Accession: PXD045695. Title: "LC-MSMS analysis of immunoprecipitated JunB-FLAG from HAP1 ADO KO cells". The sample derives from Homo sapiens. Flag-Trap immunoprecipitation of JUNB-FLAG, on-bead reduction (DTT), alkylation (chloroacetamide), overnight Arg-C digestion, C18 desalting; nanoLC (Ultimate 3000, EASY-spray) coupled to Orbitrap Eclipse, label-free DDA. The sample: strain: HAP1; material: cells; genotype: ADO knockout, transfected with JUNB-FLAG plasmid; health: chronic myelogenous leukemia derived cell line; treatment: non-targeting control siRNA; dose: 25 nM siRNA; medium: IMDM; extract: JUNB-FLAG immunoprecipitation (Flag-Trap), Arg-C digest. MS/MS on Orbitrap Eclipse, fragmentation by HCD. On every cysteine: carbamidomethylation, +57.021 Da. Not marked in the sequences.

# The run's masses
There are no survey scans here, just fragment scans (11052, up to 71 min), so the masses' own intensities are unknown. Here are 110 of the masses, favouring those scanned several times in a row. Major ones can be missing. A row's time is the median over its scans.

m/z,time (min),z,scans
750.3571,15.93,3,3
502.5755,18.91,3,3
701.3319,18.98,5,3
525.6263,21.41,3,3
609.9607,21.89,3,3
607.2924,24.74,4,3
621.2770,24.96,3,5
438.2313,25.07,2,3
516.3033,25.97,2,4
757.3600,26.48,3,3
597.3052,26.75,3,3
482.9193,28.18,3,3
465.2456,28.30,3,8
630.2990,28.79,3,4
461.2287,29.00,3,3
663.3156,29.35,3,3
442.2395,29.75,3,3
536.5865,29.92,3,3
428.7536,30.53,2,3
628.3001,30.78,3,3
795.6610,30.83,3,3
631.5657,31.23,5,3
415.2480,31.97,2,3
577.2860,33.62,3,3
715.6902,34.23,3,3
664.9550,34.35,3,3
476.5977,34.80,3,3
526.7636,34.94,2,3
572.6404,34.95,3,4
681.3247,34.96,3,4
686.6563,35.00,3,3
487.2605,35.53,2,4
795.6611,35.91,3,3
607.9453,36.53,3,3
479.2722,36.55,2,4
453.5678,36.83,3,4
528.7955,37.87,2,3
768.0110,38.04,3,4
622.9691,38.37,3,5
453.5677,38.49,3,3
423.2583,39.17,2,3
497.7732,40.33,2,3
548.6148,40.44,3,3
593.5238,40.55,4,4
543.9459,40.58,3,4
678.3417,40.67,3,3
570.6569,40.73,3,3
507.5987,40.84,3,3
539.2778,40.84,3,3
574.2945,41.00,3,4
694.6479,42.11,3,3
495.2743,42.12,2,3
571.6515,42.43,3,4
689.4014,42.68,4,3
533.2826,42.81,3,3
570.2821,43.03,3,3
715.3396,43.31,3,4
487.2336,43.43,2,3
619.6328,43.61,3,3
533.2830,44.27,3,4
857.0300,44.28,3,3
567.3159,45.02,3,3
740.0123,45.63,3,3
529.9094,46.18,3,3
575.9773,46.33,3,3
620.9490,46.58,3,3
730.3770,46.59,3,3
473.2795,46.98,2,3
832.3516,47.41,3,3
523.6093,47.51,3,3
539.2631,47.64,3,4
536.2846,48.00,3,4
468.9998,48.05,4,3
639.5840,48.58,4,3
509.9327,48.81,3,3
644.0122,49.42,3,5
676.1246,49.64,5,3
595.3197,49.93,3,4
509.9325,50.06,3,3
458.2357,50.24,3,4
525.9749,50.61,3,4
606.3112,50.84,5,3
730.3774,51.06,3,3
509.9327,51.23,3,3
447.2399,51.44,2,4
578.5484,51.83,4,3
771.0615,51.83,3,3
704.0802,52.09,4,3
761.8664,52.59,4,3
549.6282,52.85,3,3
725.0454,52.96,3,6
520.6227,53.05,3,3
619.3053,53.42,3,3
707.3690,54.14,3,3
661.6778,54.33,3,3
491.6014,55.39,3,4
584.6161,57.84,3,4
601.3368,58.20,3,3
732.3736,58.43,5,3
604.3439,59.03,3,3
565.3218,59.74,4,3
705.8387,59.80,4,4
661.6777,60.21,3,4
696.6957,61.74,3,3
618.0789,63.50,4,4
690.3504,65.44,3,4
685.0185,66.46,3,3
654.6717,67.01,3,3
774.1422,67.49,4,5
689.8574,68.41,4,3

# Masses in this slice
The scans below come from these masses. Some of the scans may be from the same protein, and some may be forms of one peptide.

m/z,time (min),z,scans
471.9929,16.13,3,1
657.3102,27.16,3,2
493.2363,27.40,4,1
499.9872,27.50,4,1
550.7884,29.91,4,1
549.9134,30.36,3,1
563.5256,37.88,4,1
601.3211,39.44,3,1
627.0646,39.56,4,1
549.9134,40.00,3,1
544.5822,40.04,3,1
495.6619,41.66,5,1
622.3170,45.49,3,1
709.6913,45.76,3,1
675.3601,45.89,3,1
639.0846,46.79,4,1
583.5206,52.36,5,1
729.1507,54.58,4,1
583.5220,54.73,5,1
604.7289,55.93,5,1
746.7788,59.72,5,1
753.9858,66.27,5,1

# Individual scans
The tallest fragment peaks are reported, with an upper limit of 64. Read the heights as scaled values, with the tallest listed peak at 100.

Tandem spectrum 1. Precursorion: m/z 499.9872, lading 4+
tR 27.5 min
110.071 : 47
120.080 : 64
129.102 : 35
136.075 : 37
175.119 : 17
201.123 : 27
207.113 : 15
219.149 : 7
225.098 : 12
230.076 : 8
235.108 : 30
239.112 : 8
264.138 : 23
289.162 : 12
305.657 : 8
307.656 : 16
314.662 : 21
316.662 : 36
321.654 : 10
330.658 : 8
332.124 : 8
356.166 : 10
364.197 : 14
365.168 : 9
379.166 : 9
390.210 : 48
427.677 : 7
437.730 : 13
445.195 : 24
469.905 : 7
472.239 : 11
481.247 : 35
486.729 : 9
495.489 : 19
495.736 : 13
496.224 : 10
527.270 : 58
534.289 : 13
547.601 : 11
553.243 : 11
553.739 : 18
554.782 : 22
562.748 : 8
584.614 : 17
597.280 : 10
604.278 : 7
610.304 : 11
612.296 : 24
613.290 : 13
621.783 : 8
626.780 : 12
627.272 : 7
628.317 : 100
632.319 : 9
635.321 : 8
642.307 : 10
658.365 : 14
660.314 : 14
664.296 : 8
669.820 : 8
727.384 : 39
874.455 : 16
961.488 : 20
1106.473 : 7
Potential peptides:
- HSKGSYNDFSFVTHTNR 0.99
Protein: Phosphatidylserine decarboxylase proenzyme, mitochondrial (PISD, Q9UG56)
Matched peaks:
- imm. H, 110.071
- imm. F, 120.080
- imm. Y, 136.075
- y1, 175.119
- int. VT, 201.123
- int. FS-CO, 207.113
- b2, 225.098
- int. ND, 230.076
- int. FS, 235.108
- int. TH, 239.112
- y4++, 264.138
- y2, 289.162
- y5-H2O++, 305.657
- y5++, 314.662
- b6-H2O++, 321.654
- b6++, 330.658
- y6++, 364.197
- b7-NH3++, 379.166
- y3, 390.210
- y7++, 437.730
- b8++, 445.195
- y8-H2O++, 472.239
- y8++, 481.247
- parent-H2O++++, 495.489
- parent-NH3++++, 495.736
- y4, 527.270
- b10-H2O++, 553.243
- y9++, 554.782
- y5-H2O, 610.304
- y10++, 612.296
- b11-H2O++, 626.780
- b11-NH3++, 627.272
- y5, 628.317
- a6, 632.319
- b6-H2O, 642.307
- b6, 660.314
- y6, 727.384
- y7, 874.455
- y8, 961.488

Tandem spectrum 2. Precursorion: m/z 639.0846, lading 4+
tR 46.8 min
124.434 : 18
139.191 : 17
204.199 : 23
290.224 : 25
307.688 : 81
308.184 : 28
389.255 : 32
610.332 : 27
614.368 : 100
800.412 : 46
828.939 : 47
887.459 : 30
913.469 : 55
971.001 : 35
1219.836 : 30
Potential peptides:
- AGAEAAKNALNGIRFDPENPQTLR 0.60
Protein: RNA-binding protein with multiple splicing 2 (RBPMS2, Q6ZRY4), if the peptide is right
Matched peaks:
- y5++, 307.688
- y3, 389.255
- y5, 614.368
- b16++, 800.412
- y14++, 828.939
- b18++, 913.469

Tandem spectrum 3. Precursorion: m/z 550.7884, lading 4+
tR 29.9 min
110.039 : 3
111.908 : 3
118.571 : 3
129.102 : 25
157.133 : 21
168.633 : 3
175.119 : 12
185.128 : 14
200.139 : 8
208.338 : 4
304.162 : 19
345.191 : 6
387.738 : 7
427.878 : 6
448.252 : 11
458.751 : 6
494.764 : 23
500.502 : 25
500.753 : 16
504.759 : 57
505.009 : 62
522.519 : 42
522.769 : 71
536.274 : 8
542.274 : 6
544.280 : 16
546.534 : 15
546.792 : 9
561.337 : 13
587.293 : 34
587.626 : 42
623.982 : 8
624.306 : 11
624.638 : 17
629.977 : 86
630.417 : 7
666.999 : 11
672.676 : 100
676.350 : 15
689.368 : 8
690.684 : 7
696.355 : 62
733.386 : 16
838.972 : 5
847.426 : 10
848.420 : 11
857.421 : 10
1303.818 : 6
Potential peptides:
- LAKQEELERDLAQRSEER 0.98
Protein: TRIO and F-actin-binding protein (TRIOBP, Q9H2D6)
Matched peaks:
- a2, 157.133
- y1, 175.119
- b2, 185.128
- int. AK, 200.139
- y2, 304.162
- y8++, 494.764
- y16++++, 504.759
- y16++++ isotope, 505.009
- y17++++, 522.519
- y17++++ isotope, 522.769
- y13+++, 544.280
- parent-NH3++++, 546.534
- y14+++, 587.293
- y14+++ isotope, 587.626
- y15+++, 629.977
- y16+++, 672.676
- y17+++, 696.355
- y7-H2O, 857.421

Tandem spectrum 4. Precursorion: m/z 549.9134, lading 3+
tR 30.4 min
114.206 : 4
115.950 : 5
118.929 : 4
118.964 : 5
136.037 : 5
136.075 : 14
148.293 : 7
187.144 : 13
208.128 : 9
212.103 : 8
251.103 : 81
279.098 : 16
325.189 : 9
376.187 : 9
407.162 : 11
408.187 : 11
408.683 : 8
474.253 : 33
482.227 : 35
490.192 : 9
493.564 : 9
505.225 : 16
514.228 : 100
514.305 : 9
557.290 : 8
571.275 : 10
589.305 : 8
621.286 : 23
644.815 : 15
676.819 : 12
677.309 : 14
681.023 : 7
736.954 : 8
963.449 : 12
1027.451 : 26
Potential peptides:
- DYQTLPDGHM[+15.9949]PAMR 0.85
Protein: Actin-binding LIM protein 1 (ABLIM1, O14639)
Matched peaks:
- imm. Y, 136.075
- a2, 251.103
- b2, 279.098
- y7-CH4SO++, 376.187
- b3, 407.162
- y7++, 408.187
- y4, 474.253
- b4-H2O, 490.192
- b9-H2O++, 505.225
- b9++, 514.228
- y5-CH4SO, 557.290
- b5, 621.286
- y9-CH4SO, 963.449
- b9, 1027.451

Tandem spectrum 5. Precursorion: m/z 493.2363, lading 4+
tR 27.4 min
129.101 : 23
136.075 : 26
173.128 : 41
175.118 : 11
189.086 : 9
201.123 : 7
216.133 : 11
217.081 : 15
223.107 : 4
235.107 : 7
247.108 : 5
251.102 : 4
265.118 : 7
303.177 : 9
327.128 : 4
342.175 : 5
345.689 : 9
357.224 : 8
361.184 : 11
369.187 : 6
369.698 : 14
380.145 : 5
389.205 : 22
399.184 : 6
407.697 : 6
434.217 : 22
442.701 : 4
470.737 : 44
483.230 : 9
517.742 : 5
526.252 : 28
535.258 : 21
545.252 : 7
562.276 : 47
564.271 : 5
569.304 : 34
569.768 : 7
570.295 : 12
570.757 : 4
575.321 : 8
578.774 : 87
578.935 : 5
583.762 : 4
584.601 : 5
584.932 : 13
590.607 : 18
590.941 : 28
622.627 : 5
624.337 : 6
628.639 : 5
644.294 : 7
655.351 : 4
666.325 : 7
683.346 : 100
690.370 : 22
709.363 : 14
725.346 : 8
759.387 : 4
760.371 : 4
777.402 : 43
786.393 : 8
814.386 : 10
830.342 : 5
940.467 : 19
Potential peptides:
- SIRPDNMSEYSKQMQR 0.99
Protein: Histone deacetylase 1 (HDAC1, Q13547) (or a close relative)
Matched peaks:
- imm. Y, 136.075
- a2, 173.128
- y1, 175.118
- int. SE-CO, 189.086
- b2, 201.123
- int. SK, 216.133
- int. SE, 217.081
- int. YS-CO, 223.107
- int. YS, 251.102
- y2, 303.177
- int. PDN, 327.128
- b6++, 342.175
- y5++, 345.689
- b3, 357.224
- int. RPD, 369.187
- int. SEY, 380.145
- y6++, 389.205
- b7-NH3++, 399.184
- b7++, 407.697
- y3, 434.217
- b8-NH3++, 442.701
- y7++, 470.737
- int. RPDN, 483.230
- y8-H2O++, 526.252
- y8++, 535.258
- y4-NH3, 545.252
- y4, 562.276
- b5, 569.304
- y9-H2O++, 569.768
- y9++, 578.774
- y14+++, 590.607
- y14+++ isotope, 590.941
- y10++, 644.294
- a6, 655.351
- b6-NH3, 666.325
- b6, 683.346
- y5, 690.370
- y6-H2O, 759.387
- y6-NH3, 760.371
- y6, 777.402
- a7, 786.393
- b7, 814.386
- y7, 940.467

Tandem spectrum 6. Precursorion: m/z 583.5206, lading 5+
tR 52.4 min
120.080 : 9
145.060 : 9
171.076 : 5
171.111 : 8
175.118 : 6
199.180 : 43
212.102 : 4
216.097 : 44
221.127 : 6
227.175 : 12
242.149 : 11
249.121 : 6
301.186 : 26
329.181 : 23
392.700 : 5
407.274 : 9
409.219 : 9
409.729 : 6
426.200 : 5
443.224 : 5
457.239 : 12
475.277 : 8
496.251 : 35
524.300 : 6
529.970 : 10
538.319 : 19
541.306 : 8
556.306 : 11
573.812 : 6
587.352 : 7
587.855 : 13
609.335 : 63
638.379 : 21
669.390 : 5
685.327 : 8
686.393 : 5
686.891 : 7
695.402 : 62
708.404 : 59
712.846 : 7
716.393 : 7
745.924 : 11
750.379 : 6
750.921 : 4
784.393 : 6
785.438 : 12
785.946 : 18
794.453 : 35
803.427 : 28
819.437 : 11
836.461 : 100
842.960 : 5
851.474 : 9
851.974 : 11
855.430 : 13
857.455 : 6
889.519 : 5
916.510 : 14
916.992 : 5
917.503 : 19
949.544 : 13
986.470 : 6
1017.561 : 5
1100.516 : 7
Potential peptides:
- LIGDAAKNQVAMNPTNTVFDAKRLIGR 0.99
Protein: Heat shock cognate 71 kDa protein (HSPA8, P11142)
Matched peaks:
- imm. F, 120.080
- y1, 175.118
- a2, 199.180
- b2, 227.175
- y7++, 407.274
- y14+++, 529.970
- y9++, 538.319
- y10++, 587.855
- y11++, 638.379
- b7, 669.390
- y12-H2O++, 686.393
- y12-NH3++, 686.891
- y12++, 695.402
- y13++, 745.924
- y14-H2O++, 785.438
- y14-NH3++, 785.946
- y14++, 794.453
- b23+++, 819.437
- y15-NH3++, 842.960
- y15++, 851.474
- y15++ isotope, 851.974
- y16++, 916.992

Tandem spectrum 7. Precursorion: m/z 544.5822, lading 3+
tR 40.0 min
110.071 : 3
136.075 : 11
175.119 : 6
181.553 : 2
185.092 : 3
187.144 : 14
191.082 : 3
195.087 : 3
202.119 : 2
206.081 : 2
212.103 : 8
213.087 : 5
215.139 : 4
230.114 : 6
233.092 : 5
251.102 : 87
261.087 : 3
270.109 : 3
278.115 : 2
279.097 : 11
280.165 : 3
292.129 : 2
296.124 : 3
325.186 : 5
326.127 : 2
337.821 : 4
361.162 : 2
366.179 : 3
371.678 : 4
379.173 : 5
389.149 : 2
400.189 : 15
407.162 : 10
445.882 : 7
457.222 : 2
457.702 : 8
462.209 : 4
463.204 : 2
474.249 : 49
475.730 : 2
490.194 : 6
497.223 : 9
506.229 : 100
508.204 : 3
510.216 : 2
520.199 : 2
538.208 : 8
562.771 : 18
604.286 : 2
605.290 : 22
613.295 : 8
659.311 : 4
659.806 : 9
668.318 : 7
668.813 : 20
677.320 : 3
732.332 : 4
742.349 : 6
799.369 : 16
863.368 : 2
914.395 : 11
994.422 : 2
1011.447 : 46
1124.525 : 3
Relative to scan 4, the neutral mass is about 15.99 Da lighter. Recurring here: that scan's b2 and y4. Moved by the same mass, divided by the ion's charge: scan 4's y7++ to 400.189.
Potential peptides:
- DYQTLPDGHMPAMR 0.99
Protein: Actin-binding LIM protein 1 (ABLIM1, O14639)
Matched peaks:
- imm. H, 110.071
- imm. Y, 136.075
- y1, 175.119
- int. PD-CO, 185.092
- int. TL-CO, 187.144
- int. GH, 195.087
- int. QT-CO, 202.119
- int. QT-H2O, 212.103
- int. PD, 213.087
- int. TL, 215.139
- int. QT, 230.114
- a2, 251.102
- b2-H2O, 261.087
- int. PDG, 270.109
- b2, 279.097
- int. YQ, 292.129
- int. GHM, 326.127
- y6++, 371.678
- b3-H2O, 389.149
- y7++, 400.189
- y4-NH3, 457.222
- y8++, 457.702
- y4, 474.249
- b4-H2O, 490.194
- y9-H2O++, 497.223
- y9++, 506.229
- b4, 508.204
- int. PDGHM, 538.208
- y10++, 562.771
- y11-H2O++, 604.286
- y5, 605.290
- y11++, 613.295
- y12-H2O++, 668.318
- y12-NH3++, 668.813
- y12++, 677.320
- y6, 742.349
- y7, 799.369
- y8, 914.395
- y9-NH3, 994.422
- y9, 1011.447
- y10, 1124.525

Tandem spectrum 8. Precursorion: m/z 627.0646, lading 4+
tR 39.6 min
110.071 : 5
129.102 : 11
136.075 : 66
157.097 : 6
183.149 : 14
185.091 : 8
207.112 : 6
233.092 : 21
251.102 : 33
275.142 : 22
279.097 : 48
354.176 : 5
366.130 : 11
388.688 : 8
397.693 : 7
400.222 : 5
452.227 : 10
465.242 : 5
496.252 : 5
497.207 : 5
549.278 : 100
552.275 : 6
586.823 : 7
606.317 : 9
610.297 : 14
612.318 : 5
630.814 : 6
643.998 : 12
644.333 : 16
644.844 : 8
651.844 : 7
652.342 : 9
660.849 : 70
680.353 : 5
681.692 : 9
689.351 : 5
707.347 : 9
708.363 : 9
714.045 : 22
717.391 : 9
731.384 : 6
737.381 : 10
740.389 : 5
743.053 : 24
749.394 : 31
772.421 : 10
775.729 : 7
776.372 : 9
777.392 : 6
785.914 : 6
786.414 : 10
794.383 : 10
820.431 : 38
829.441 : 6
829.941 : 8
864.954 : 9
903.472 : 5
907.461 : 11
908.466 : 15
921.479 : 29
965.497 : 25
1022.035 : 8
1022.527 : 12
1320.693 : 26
Potential peptides:
- YDSPINSASHIPSSKTASLPGYGR 0.99
Protein: Actin-binding LIM protein 1 (ABLIM1, O14639)
Matched peaks:
- imm. H, 110.071
- imm. Y, 136.075
- int. SP-CO, 157.097
- int. SP, 185.091
- a2, 251.102
- y5++, 275.142
- b2, 279.097
- b3, 366.130
- int. PSSK, 400.222
- y4, 452.227
- y5, 549.278
- y12++, 612.318
- y19+++, 643.998
- y19+++ isotope, 644.333
- y13-H2O++, 651.844
- y13-H2O++ isotope, 652.342
- y13++, 660.849
- y20+++, 681.692
- y21+++, 714.045
- y14++, 717.391
- y7-H2O, 731.384
- y22+++, 743.053
- y7, 749.394
- y15++, 785.914
- y15++ isotope, 786.414
- y8, 820.431
- y16++, 829.441
- y16++ isotope, 829.941
- y17++, 864.954
- y9-H2O, 903.472
- y18++, 908.466
- y9, 921.479
- y19++, 965.497
- y20++, 1022.035
- y20++ isotope, 1022.527
- y13, 1320.693

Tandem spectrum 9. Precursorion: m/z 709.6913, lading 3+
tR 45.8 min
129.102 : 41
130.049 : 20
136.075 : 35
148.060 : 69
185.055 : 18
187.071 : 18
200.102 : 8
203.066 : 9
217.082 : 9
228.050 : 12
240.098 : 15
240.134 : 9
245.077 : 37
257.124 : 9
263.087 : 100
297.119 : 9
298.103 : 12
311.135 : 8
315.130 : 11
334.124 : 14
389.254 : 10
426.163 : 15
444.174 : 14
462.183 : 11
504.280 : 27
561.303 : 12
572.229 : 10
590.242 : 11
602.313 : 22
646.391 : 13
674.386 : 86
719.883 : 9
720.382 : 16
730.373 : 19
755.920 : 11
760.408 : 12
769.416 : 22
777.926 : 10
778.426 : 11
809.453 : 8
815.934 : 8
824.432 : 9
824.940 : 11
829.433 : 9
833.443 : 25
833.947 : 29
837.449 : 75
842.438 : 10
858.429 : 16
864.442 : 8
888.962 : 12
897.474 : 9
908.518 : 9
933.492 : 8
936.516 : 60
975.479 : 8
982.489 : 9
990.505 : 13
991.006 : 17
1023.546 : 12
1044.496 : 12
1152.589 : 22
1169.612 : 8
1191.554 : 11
Potential peptides:
- KFLDGIYVSEKGTVQQADE 0.99
Protein: Large ribosomal subunit protein uL6 (RPL9, P32969)
Matched peaks:
- y1-H2O, 130.049
- imm. Y, 136.075
- y1, 148.060
- int. AD, 187.071
- int. QA, 200.102
- int. SE, 217.082
- y2-H2O, 245.077
- int. QQ, 257.124
- y2, 263.087
- int. QAD, 315.130
- y3, 334.124
- b3, 389.254
- y4-H2O, 444.174
- y4, 462.183
- b4, 504.280
- b5, 561.303
- y5-H2O, 572.229
- y5, 590.242
- a6, 646.391
- b6, 674.386
- b13++, 719.883
- b14-H2O++, 760.408
- b14++, 769.416
- a7, 809.453
- b15-H2O++, 824.432
- b15-NH3++, 824.940
- b15++, 833.443
- b15++ isotope, 833.947
- b7, 837.449
- b16-NH3++, 888.962
- b16++, 897.474
- a8, 908.518
- b8, 936.516
- y9, 975.479
- b18++, 990.505
- b18++ isotope, 991.006
- b9, 1023.546
- b10, 1152.589
- y11, 1191.554

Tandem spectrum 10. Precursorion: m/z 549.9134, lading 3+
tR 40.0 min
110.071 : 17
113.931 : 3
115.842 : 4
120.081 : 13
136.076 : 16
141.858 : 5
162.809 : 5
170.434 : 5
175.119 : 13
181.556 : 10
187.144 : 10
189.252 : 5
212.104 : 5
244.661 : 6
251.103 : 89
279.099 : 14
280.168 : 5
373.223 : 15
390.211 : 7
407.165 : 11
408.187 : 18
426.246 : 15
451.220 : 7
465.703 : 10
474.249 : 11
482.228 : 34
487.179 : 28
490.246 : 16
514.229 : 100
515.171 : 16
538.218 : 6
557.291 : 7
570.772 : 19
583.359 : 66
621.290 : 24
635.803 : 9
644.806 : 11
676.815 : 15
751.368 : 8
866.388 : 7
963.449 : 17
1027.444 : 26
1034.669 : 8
The same precursor as scan 4, but 10 min later. A modification may sit on another residue here, which would move the fragments between the two sites. Recurring here: that scan's b2, b5, b9, b9++ and y7++.
Potential peptides:
- DYQTLPDGHMPAM[+15.9949]R 0.75
- DYQTLPDGHM[+15.9949]PAMR 0.25
Protein: Actin-binding LIM protein 1 (ABLIM1, O14639)
Matched peaks for the first candidate:
- imm. H, 110.071
- imm. Y, 136.076
- y1, 175.119
- a2, 251.103
- b2, 279.099
- int. PDGH, 407.165
- y7++, 408.187
- y4-CH4SO, 426.246
- y8++, 465.703
- y4, 490.246
- b9++, 514.229
- y5-CH4SO, 557.291
- y10++, 570.772
- b5, 621.290
- y12-NH3++, 676.815
- y7-CH4SO, 751.368
- y9-CH4SO, 963.449
- b9, 1027.444

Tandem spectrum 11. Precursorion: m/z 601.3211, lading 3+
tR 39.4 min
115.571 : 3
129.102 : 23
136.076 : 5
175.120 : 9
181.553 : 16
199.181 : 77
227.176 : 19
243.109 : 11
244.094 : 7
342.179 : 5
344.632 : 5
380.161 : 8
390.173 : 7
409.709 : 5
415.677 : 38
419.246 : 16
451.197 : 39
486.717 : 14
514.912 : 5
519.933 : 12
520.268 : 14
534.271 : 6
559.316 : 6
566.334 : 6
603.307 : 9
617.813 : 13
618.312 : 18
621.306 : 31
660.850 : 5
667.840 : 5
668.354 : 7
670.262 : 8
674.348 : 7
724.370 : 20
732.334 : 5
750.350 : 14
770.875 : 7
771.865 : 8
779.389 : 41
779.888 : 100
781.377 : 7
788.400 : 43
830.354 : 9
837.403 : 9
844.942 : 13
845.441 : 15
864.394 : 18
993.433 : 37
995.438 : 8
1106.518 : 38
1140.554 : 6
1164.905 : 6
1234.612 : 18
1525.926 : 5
Potential peptides:
- LIQNVKIENESDMIR 0.99
Protein: Syntaxin-binding protein 3 (STXBP3, O00186)
Matched peaks:
- y1, 175.120
- a2, 199.181
- b2, 227.176
- int. QN, 243.109
- int. EN, 244.094
- int. QNV, 342.179
- y3, 419.246
- y4, 534.271
- y10++, 617.813
- y10++ isotope, 618.312
- y5, 621.306
- y12++, 724.370
- y6-H2O, 732.334
- y6, 750.350
- y13-H2O++, 779.389
- y13-NH3++, 779.888
- y13++, 788.400
- y14++, 844.942
- y14++ isotope, 845.441
- y7, 864.394
- y8, 993.433
- y9, 1106.518
- y10, 1234.612

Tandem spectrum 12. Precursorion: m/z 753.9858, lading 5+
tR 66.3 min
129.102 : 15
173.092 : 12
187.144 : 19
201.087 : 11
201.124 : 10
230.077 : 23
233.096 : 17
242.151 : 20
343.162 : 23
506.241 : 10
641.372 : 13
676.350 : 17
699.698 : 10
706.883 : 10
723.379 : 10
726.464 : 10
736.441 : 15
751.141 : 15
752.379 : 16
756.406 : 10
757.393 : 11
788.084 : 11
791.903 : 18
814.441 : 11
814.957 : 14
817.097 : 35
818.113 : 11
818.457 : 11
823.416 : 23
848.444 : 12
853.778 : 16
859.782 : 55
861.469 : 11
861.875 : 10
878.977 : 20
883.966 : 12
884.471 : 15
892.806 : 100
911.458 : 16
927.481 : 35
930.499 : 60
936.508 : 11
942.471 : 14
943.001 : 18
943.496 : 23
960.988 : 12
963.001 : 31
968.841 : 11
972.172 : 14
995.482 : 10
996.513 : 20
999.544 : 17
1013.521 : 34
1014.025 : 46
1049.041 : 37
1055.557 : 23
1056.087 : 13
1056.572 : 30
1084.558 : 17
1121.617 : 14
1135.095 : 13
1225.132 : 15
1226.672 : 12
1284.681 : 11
Potential peptides:
- LQQEKEWLLAEETAATASAIEAMKKAYQEELSR 0.90
Protein: TRIO and F-actin-binding protein (TRIOBP, Q9H2D6)
Matched peaks:
- b2, 242.151
- b11-NH3++, 676.350
- y19+++, 699.698
- y20+++, 723.379
- y13++, 791.903
- y14++, 848.444
- y15++, 883.966
- y15++ isotope, 884.471
- y16++, 927.481
- b7, 942.471
- y17++, 963.001
- y8, 995.482
- y18++, 1013.521
- y18++ isotope, 1014.025
- y19++, 1049.041
- b8, 1055.557
- y20++, 1084.558

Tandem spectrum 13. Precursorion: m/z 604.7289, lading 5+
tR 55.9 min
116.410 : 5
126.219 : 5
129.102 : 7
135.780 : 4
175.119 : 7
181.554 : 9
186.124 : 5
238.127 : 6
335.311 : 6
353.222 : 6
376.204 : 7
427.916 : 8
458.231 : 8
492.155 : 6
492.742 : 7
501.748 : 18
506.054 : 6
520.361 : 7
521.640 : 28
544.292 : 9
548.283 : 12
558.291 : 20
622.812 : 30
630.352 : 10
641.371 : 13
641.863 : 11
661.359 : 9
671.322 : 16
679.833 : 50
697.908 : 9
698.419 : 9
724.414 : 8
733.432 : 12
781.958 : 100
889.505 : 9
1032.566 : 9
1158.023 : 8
Potential peptides:
- KIREESGDSLENVPALHLLKELNATSR 0.90
Protein: Centrosome-associated protein 350 (CEP350, Q5VT06)
Matched peaks:
- y1, 175.119
- y11+++, 427.916
- b8++, 458.231
- b9-H2O++, 492.742
- b9++, 501.748
- y14+++, 521.640
- y5, 548.283
- b10++, 558.291
- b11++, 622.812
- y11++, 641.371
- b12-NH3++, 671.322
- b12++, 679.833
- y12++, 697.908
- y13++, 733.432
- y14++, 781.958

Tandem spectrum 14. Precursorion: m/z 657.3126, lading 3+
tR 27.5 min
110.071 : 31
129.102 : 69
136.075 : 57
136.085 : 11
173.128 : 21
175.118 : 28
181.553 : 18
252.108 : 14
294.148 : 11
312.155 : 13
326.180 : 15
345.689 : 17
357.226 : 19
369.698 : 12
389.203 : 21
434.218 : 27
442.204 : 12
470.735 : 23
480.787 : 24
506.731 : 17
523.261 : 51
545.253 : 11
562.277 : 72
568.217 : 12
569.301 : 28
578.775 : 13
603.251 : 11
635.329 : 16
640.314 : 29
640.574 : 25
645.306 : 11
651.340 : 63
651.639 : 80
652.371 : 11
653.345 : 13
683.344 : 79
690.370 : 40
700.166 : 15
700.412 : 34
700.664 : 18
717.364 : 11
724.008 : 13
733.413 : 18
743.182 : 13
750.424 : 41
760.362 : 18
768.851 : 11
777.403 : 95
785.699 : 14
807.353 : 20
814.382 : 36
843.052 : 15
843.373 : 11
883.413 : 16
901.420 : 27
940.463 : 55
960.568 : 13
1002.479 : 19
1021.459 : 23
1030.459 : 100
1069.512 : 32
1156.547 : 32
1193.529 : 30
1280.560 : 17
The same neutral mass as scan 5, in a different charge state and at about the same time. The peaks in common include scan 5's y4, y5, y5++, y6, y6++, y7, y7++ and y9++.
Potential peptides:
- SIRPDNMSEYSKQMQR 0.99
Protein: Histone deacetylase 1 (HDAC1, Q13547) (or a close relative)
Matched peaks:
- imm. Y, 136.075
- a2, 173.128
- y1, 175.118
- y5++, 345.689
- b3, 357.226
- y6++, 389.203
- y3, 434.218
- b8-H2O++, 442.204
- y7++, 470.735
- b9-H2O++, 506.731
- y4-NH3, 545.253
- y4, 562.277
- b5, 569.301
- y9++, 578.775
- parent-NH3+++, 651.639
- b6, 683.344
- y5, 690.370
- b13++, 768.851
- y6, 777.403
- y13++, 807.353
- b7, 814.382
- b8-H2O, 883.413
- b8, 901.420
- y7, 940.463
- b9, 1030.459
- y8, 1069.512
- y9, 1156.547
- b10, 1193.529
- b11, 1280.560

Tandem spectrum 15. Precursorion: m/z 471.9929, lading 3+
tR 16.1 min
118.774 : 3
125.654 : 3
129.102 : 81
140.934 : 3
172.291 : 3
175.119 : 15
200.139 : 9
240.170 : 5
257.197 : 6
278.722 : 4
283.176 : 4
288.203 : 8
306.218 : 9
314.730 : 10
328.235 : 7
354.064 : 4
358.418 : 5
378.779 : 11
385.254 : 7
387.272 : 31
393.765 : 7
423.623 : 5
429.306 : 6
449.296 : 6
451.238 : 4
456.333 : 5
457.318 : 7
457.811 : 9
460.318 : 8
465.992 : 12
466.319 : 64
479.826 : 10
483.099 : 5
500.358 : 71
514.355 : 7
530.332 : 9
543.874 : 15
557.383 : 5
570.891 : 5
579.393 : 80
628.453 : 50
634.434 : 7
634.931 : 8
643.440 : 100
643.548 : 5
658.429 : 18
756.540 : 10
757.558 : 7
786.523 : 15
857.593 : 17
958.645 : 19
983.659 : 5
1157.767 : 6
Potential peptides: unassigned

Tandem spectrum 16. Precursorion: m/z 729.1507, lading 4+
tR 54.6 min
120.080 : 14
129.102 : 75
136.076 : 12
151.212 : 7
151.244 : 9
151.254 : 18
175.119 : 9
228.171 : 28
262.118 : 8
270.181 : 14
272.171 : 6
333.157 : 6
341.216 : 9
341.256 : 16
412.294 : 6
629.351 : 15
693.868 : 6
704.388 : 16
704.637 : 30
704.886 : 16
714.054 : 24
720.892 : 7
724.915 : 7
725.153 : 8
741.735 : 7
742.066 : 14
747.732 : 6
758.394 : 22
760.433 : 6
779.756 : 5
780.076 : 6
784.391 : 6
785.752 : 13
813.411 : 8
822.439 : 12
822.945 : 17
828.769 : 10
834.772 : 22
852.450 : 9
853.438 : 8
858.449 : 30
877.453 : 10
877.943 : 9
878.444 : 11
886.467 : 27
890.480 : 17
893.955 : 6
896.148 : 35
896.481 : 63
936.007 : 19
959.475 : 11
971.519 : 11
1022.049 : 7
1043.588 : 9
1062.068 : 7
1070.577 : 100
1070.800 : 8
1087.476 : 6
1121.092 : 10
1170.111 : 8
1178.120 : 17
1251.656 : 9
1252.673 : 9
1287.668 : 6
Potential peptides:
- VKIAFNTPTAVQKEEARQDVEALLSR 0.99
Protein: Integral membrane protein 2A (ITM2A, O43736)
Matched peaks:
- imm. F, 120.080
- y1, 175.119
- b2, 228.171
- int. FN, 262.118
- int. AFN, 333.157
- b3, 341.256
- b4, 412.294
- y11++, 629.351
- y12++, 693.868
- y25++++, 704.388
- y25++++ isotope, 704.637
- y25++++ 2nd isotope, 704.886
- y19+++, 714.054
- y20+++, 747.732
- y13++, 758.394
- b21+++, 785.752
- y14++, 822.439
- y14++ isotope, 822.945
- y22+++, 834.772
- y23+++, 858.449
- y15-H2O++, 877.453
- y15-NH3++, 877.943
- y15-NH3++ isotope, 878.444
- y15++, 886.467
- y24+++, 896.148
- y24+++ isotope, 896.481
- y16++, 936.007
- y17++, 971.519
- y18++, 1022.049
- b10, 1043.588
- y19-NH3++, 1062.068
- y19++, 1070.577
- y20++, 1121.092
- b21++, 1178.120
- y22++, 1251.656

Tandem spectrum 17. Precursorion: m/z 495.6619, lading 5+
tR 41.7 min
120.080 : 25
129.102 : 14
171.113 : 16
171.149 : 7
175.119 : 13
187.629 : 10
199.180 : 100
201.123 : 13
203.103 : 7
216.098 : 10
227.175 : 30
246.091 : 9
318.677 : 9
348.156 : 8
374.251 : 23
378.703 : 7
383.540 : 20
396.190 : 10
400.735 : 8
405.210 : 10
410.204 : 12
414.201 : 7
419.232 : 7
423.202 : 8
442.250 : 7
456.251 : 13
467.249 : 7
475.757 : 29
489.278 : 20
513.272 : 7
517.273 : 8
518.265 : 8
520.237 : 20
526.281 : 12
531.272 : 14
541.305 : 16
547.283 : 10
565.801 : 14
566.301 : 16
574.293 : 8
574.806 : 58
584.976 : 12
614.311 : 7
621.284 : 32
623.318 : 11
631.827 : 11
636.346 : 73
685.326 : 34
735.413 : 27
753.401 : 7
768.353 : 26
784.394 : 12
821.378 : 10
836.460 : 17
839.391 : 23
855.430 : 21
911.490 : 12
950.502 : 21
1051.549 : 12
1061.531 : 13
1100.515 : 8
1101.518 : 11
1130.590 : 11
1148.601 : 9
Against scan 6, this peptide measures about 439.29 Da lighter. The peaks in common include that scan's b2 and y1. Shifted by that mass, divided by the ion's charge: that scan's y7++ to 187.629 (y3++ here), y9++ to 318.677 (y5++ here), y12++ to 475.757 (y8++ here), y13++ to 526.281 (y9++ here), y14++ to 574.806 (y10++ here).
Potential peptides:
- LIGDAAKNQVAMNPTNTVFDAKR 0.99
Protein: Heat shock cognate 71 kDa protein (HSPA8, P11142)
Matched peaks:
- imm. F, 120.080
- int. IG, 171.113
- y1, 175.119
- y3++, 187.629
- a2, 199.180
- int. TV, 201.123
- int. TN, 216.098
- b2, 227.175
- int. MN, 246.091
- y5++, 318.677
- y3, 374.251
- y10+++, 383.540
- int. PTNT, 414.201
- b9++, 456.251
- y8++, 475.757
- y4, 489.278
- y9-H2O++, 517.273
- y9++, 526.281
- y10-H2O++, 565.801
- y10-H2O++ isotope, 566.301
- y10++, 574.806
- y11-NH3++, 623.318
- y11++, 631.827
- y5, 636.346
- y6, 735.413
- y7, 836.460
- b9, 911.490
- y8, 950.502
- y9, 1051.549
- y10-H2O, 1130.590
- y10, 1148.601

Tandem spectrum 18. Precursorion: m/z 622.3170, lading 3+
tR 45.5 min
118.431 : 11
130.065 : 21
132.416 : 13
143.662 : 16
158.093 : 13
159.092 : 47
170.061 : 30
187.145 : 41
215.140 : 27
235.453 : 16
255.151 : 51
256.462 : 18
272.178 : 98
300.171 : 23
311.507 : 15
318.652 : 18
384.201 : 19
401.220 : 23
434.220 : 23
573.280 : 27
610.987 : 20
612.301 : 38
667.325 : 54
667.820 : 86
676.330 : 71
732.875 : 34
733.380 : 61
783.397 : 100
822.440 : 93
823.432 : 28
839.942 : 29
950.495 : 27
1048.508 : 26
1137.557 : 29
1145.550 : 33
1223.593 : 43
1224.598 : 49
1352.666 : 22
Potential peptides:
- WLTIQSGEQPYKMAGR 0.99
Protein: NADH dehydrogenase [ubiquinone] iron-sulfur protein 5 (NDUFS5, O43920)
Matched peaks:
- y1-NH3, 158.093
- imm. W, 159.092
- int. LT-CO, 187.145
- int. LT, 215.140
- a2, 272.178
- b2, 300.171
- b3, 401.220
- y4, 434.220
- y11++, 612.301
- y12-H2O++, 667.325
- y12-NH3++, 667.820
- y12++, 676.330
- y13++, 732.875
- y14++, 783.397
- y7, 822.440
- y15++, 839.942
- y8, 950.495
- y11, 1223.593
- y11 isotope, 1224.598

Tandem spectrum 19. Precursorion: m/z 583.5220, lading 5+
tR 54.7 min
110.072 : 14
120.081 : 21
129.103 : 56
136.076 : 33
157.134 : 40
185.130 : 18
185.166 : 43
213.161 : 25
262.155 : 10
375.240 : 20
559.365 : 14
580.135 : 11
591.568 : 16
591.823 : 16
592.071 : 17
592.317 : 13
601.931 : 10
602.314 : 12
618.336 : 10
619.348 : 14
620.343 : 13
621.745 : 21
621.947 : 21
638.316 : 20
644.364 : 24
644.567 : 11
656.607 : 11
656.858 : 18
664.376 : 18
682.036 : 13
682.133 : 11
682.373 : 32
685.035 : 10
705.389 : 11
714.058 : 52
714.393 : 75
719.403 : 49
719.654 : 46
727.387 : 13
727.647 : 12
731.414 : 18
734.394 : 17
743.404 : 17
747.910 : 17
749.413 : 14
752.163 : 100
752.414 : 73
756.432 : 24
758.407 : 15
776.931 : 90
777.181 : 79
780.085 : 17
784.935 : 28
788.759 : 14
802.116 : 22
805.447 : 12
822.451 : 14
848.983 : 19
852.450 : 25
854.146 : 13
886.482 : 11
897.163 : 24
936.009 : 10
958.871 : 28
The same neutral mass as scan 16, at another charge and at about the same time. Shared peaks include that scan's y13++, y14++, y15++, y16++ and y19+++.
Potential peptides:
- VKIAFNTPTAVQKEEARQDVEALLSR 0.90
Protein: Integral membrane protein 2A (ITM2A, O43736)
Matched peaks:
- imm. F, 120.081
- y2, 262.155
- y3, 375.240
- b5, 559.365
- parent-NH3^5, 580.135
- y11-H2O++, 620.343
- y19+++, 714.058
- y19+++ isotope, 714.393
- y13++, 758.407
- y14++, 822.451
- y15++, 886.482
- y16++, 936.009

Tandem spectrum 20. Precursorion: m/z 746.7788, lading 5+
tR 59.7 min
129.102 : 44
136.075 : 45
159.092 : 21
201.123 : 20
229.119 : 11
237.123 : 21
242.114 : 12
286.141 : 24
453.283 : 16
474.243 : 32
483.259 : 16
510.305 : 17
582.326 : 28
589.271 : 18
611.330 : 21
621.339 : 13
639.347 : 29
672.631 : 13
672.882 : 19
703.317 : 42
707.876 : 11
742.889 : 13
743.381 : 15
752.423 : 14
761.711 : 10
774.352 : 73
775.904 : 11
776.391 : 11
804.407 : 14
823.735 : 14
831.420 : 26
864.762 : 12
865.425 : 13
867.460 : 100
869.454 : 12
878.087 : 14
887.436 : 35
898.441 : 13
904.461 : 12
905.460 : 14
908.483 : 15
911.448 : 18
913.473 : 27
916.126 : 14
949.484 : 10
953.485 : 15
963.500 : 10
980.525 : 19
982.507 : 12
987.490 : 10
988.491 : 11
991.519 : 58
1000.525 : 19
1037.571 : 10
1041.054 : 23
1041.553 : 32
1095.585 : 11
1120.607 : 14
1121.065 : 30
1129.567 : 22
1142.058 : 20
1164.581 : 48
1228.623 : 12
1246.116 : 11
Potential peptides:
- [+42.0106]-SKGPAVGIDLGTTYSCVGVFQHGKVEIIANDQGNR 0.75
Protein: Heat shock cognate 71 kDa protein (HSPA8, P11142), if the peptide is right
Matched peaks:
- imm. Y, 136.075
- int. ID-CO, 201.123
- int. ID, 229.119
- int. GID, 286.141
- y4, 474.243
- b5, 483.259
- b6, 582.326
- y5, 589.271
- b13-H2O++, 611.330
- b7-H2O, 621.339
- b7, 639.347
- y6, 703.317
- parent-NH3^5, 743.381
- b8, 752.423
- y7, 774.352
- y14++, 775.904
- y15-NH3++, 831.420
- y23+++, 864.762
- b9, 867.460
- y8, 887.436
- y24+++, 898.441
- y16-H2O++, 904.461
- y16++, 913.473
- y9-H2O, 982.507
- y18++, 991.519
- y9, 1000.525
- b11, 1037.571
- y19++, 1041.054
- y19++ isotope, 1041.553
- b12-H2O, 1120.607
- y20++, 1121.065
- y10, 1129.567
- y21++, 1164.581
- y11, 1228.623
- y22++, 1246.116

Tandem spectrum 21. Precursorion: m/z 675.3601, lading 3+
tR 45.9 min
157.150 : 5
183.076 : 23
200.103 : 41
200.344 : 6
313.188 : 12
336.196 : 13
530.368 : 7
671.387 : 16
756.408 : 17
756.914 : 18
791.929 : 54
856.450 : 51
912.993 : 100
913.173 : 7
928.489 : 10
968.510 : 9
Potential peptides:
- AQLEAWRLQGEAPQSALR 0.90
Protein: TRIO and F-actin-binding protein (TRIOBP, Q9H2D6)
Matched peaks:
- b2-NH3, 183.076
- b2, 200.103
- b3, 313.188
- y6++, 336.196
- y6, 671.387
- y13++, 756.408
- y13++ isotope, 756.914
- y14++, 791.929
- y15++, 856.450
- y16++, 912.993
- y9, 928.489
- y17-NH3++, 968.510

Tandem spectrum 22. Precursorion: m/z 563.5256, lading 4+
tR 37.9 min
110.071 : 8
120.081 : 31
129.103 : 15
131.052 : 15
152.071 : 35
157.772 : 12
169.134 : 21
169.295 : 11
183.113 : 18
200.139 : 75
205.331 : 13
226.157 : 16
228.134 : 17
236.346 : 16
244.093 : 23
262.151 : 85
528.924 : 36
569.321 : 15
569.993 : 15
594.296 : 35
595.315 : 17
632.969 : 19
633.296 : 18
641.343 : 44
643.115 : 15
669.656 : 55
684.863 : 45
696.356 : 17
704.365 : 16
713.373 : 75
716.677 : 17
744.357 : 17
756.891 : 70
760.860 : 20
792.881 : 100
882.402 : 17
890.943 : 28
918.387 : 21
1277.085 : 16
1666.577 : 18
Potential peptides:
- NLQDPVPKESPKSCFFDSR 0.90
Protein: Centromere-associated protein E (CENPE, Q02224)
Matched peaks:
- imm. F, 120.081
- a2, 200.139
- b2, 228.134
- y2, 262.151
- y13+++, 528.924
- y15+++, 594.296
- y12++, 744.357
- y13++, 792.881
- y15++, 890.943
- y7, 918.387

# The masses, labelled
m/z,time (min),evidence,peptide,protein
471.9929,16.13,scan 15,no label,-
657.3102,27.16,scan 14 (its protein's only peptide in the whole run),SIRPDNMSEYSKQMQR,HDAC1 (or a close relative) (rests on one peptide)
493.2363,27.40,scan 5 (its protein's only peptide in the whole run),SIRPDNMSEYSKQMQR,HDAC1 (or a close relative) (rests on one peptide)
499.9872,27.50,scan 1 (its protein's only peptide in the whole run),HSKGSYNDFSFVTHTNR,PISD (rests on one peptide)
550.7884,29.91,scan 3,LAKQEELERDLAQRSEER,TRIOBP
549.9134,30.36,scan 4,DYQTLPDGHM[+15.9949]PAMR,ABLIM1
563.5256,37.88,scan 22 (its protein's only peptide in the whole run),NLQDPVPKESPKSCFFDSR,CENPE (rests on one peptide)
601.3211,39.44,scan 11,LIQNVKIENESDMIR,STXBP3
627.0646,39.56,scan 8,YDSPINSASHIPSSKTASLPGYGR,ABLIM1
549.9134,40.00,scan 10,DYQTLPDGHMPAM[+15.9949]R (site uncertain),ABLIM1
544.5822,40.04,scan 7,DYQTLPDGHMPAMR,ABLIM1
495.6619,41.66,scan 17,LIGDAAKNQVAMNPTNTVFDAKR,HSPA8
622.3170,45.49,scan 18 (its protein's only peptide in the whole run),WLTIQSGEQPYKMAGR,NDUFS5 (rests on one peptide)
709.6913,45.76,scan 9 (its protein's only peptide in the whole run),KFLDGIYVSEKGTVQQADE,RPL9 (rests on one peptide)
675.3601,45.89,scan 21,AQLEAWRLQGEAPQSALR,TRIOBP
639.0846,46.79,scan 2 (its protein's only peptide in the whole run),AGAEAAKNALNGIRFDPENPQTLR (uncertain),"RBPMS2, if the peptide is right (rests on one peptide)"
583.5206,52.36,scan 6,LIGDAAKNQVAMNPTNTVFDAKRLIGR,HSPA8
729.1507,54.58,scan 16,VKIAFNTPTAVQKEEARQDVEALLSR,ITM2A
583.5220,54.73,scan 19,VKIAFNTPTAVQKEEARQDVEALLSR,ITM2A
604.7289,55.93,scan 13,KIREESGDSLENVPALHLLKELNATSR,CEP350
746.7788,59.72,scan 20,[+42.0106]-SKGPAVGIDLGTTYSCVGVFQHGKVEIIANDQGNR (uncertain),"HSPA8, if the peptide is right"
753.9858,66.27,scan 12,LQQEKEWLLAEETAATASAIEAMKKAYQEELSR,TRIOBP

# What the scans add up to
- Scans 3, 12 and 21: 3 peptides of TRIO and F-actin-binding protein (TRIOBP, Q9H2D6). These scans cover residues 1969-1986, 2077-2094 and 2140-2172 of its 2365 residues.
- Scans 4, 7, 8 and 10: 2 peptides of Actin-binding LIM protein 1 (ABLIM1, O14639). These scans cover residues 638-661 and 687-700 of its 778 residues.
- Scans 6 and 17: 2 peptides of Heat shock cognate 71 kDa protein (HSPA8, P11142). These scans cover residues 50-76 of its 646 residues. Scan 20 may belong here too.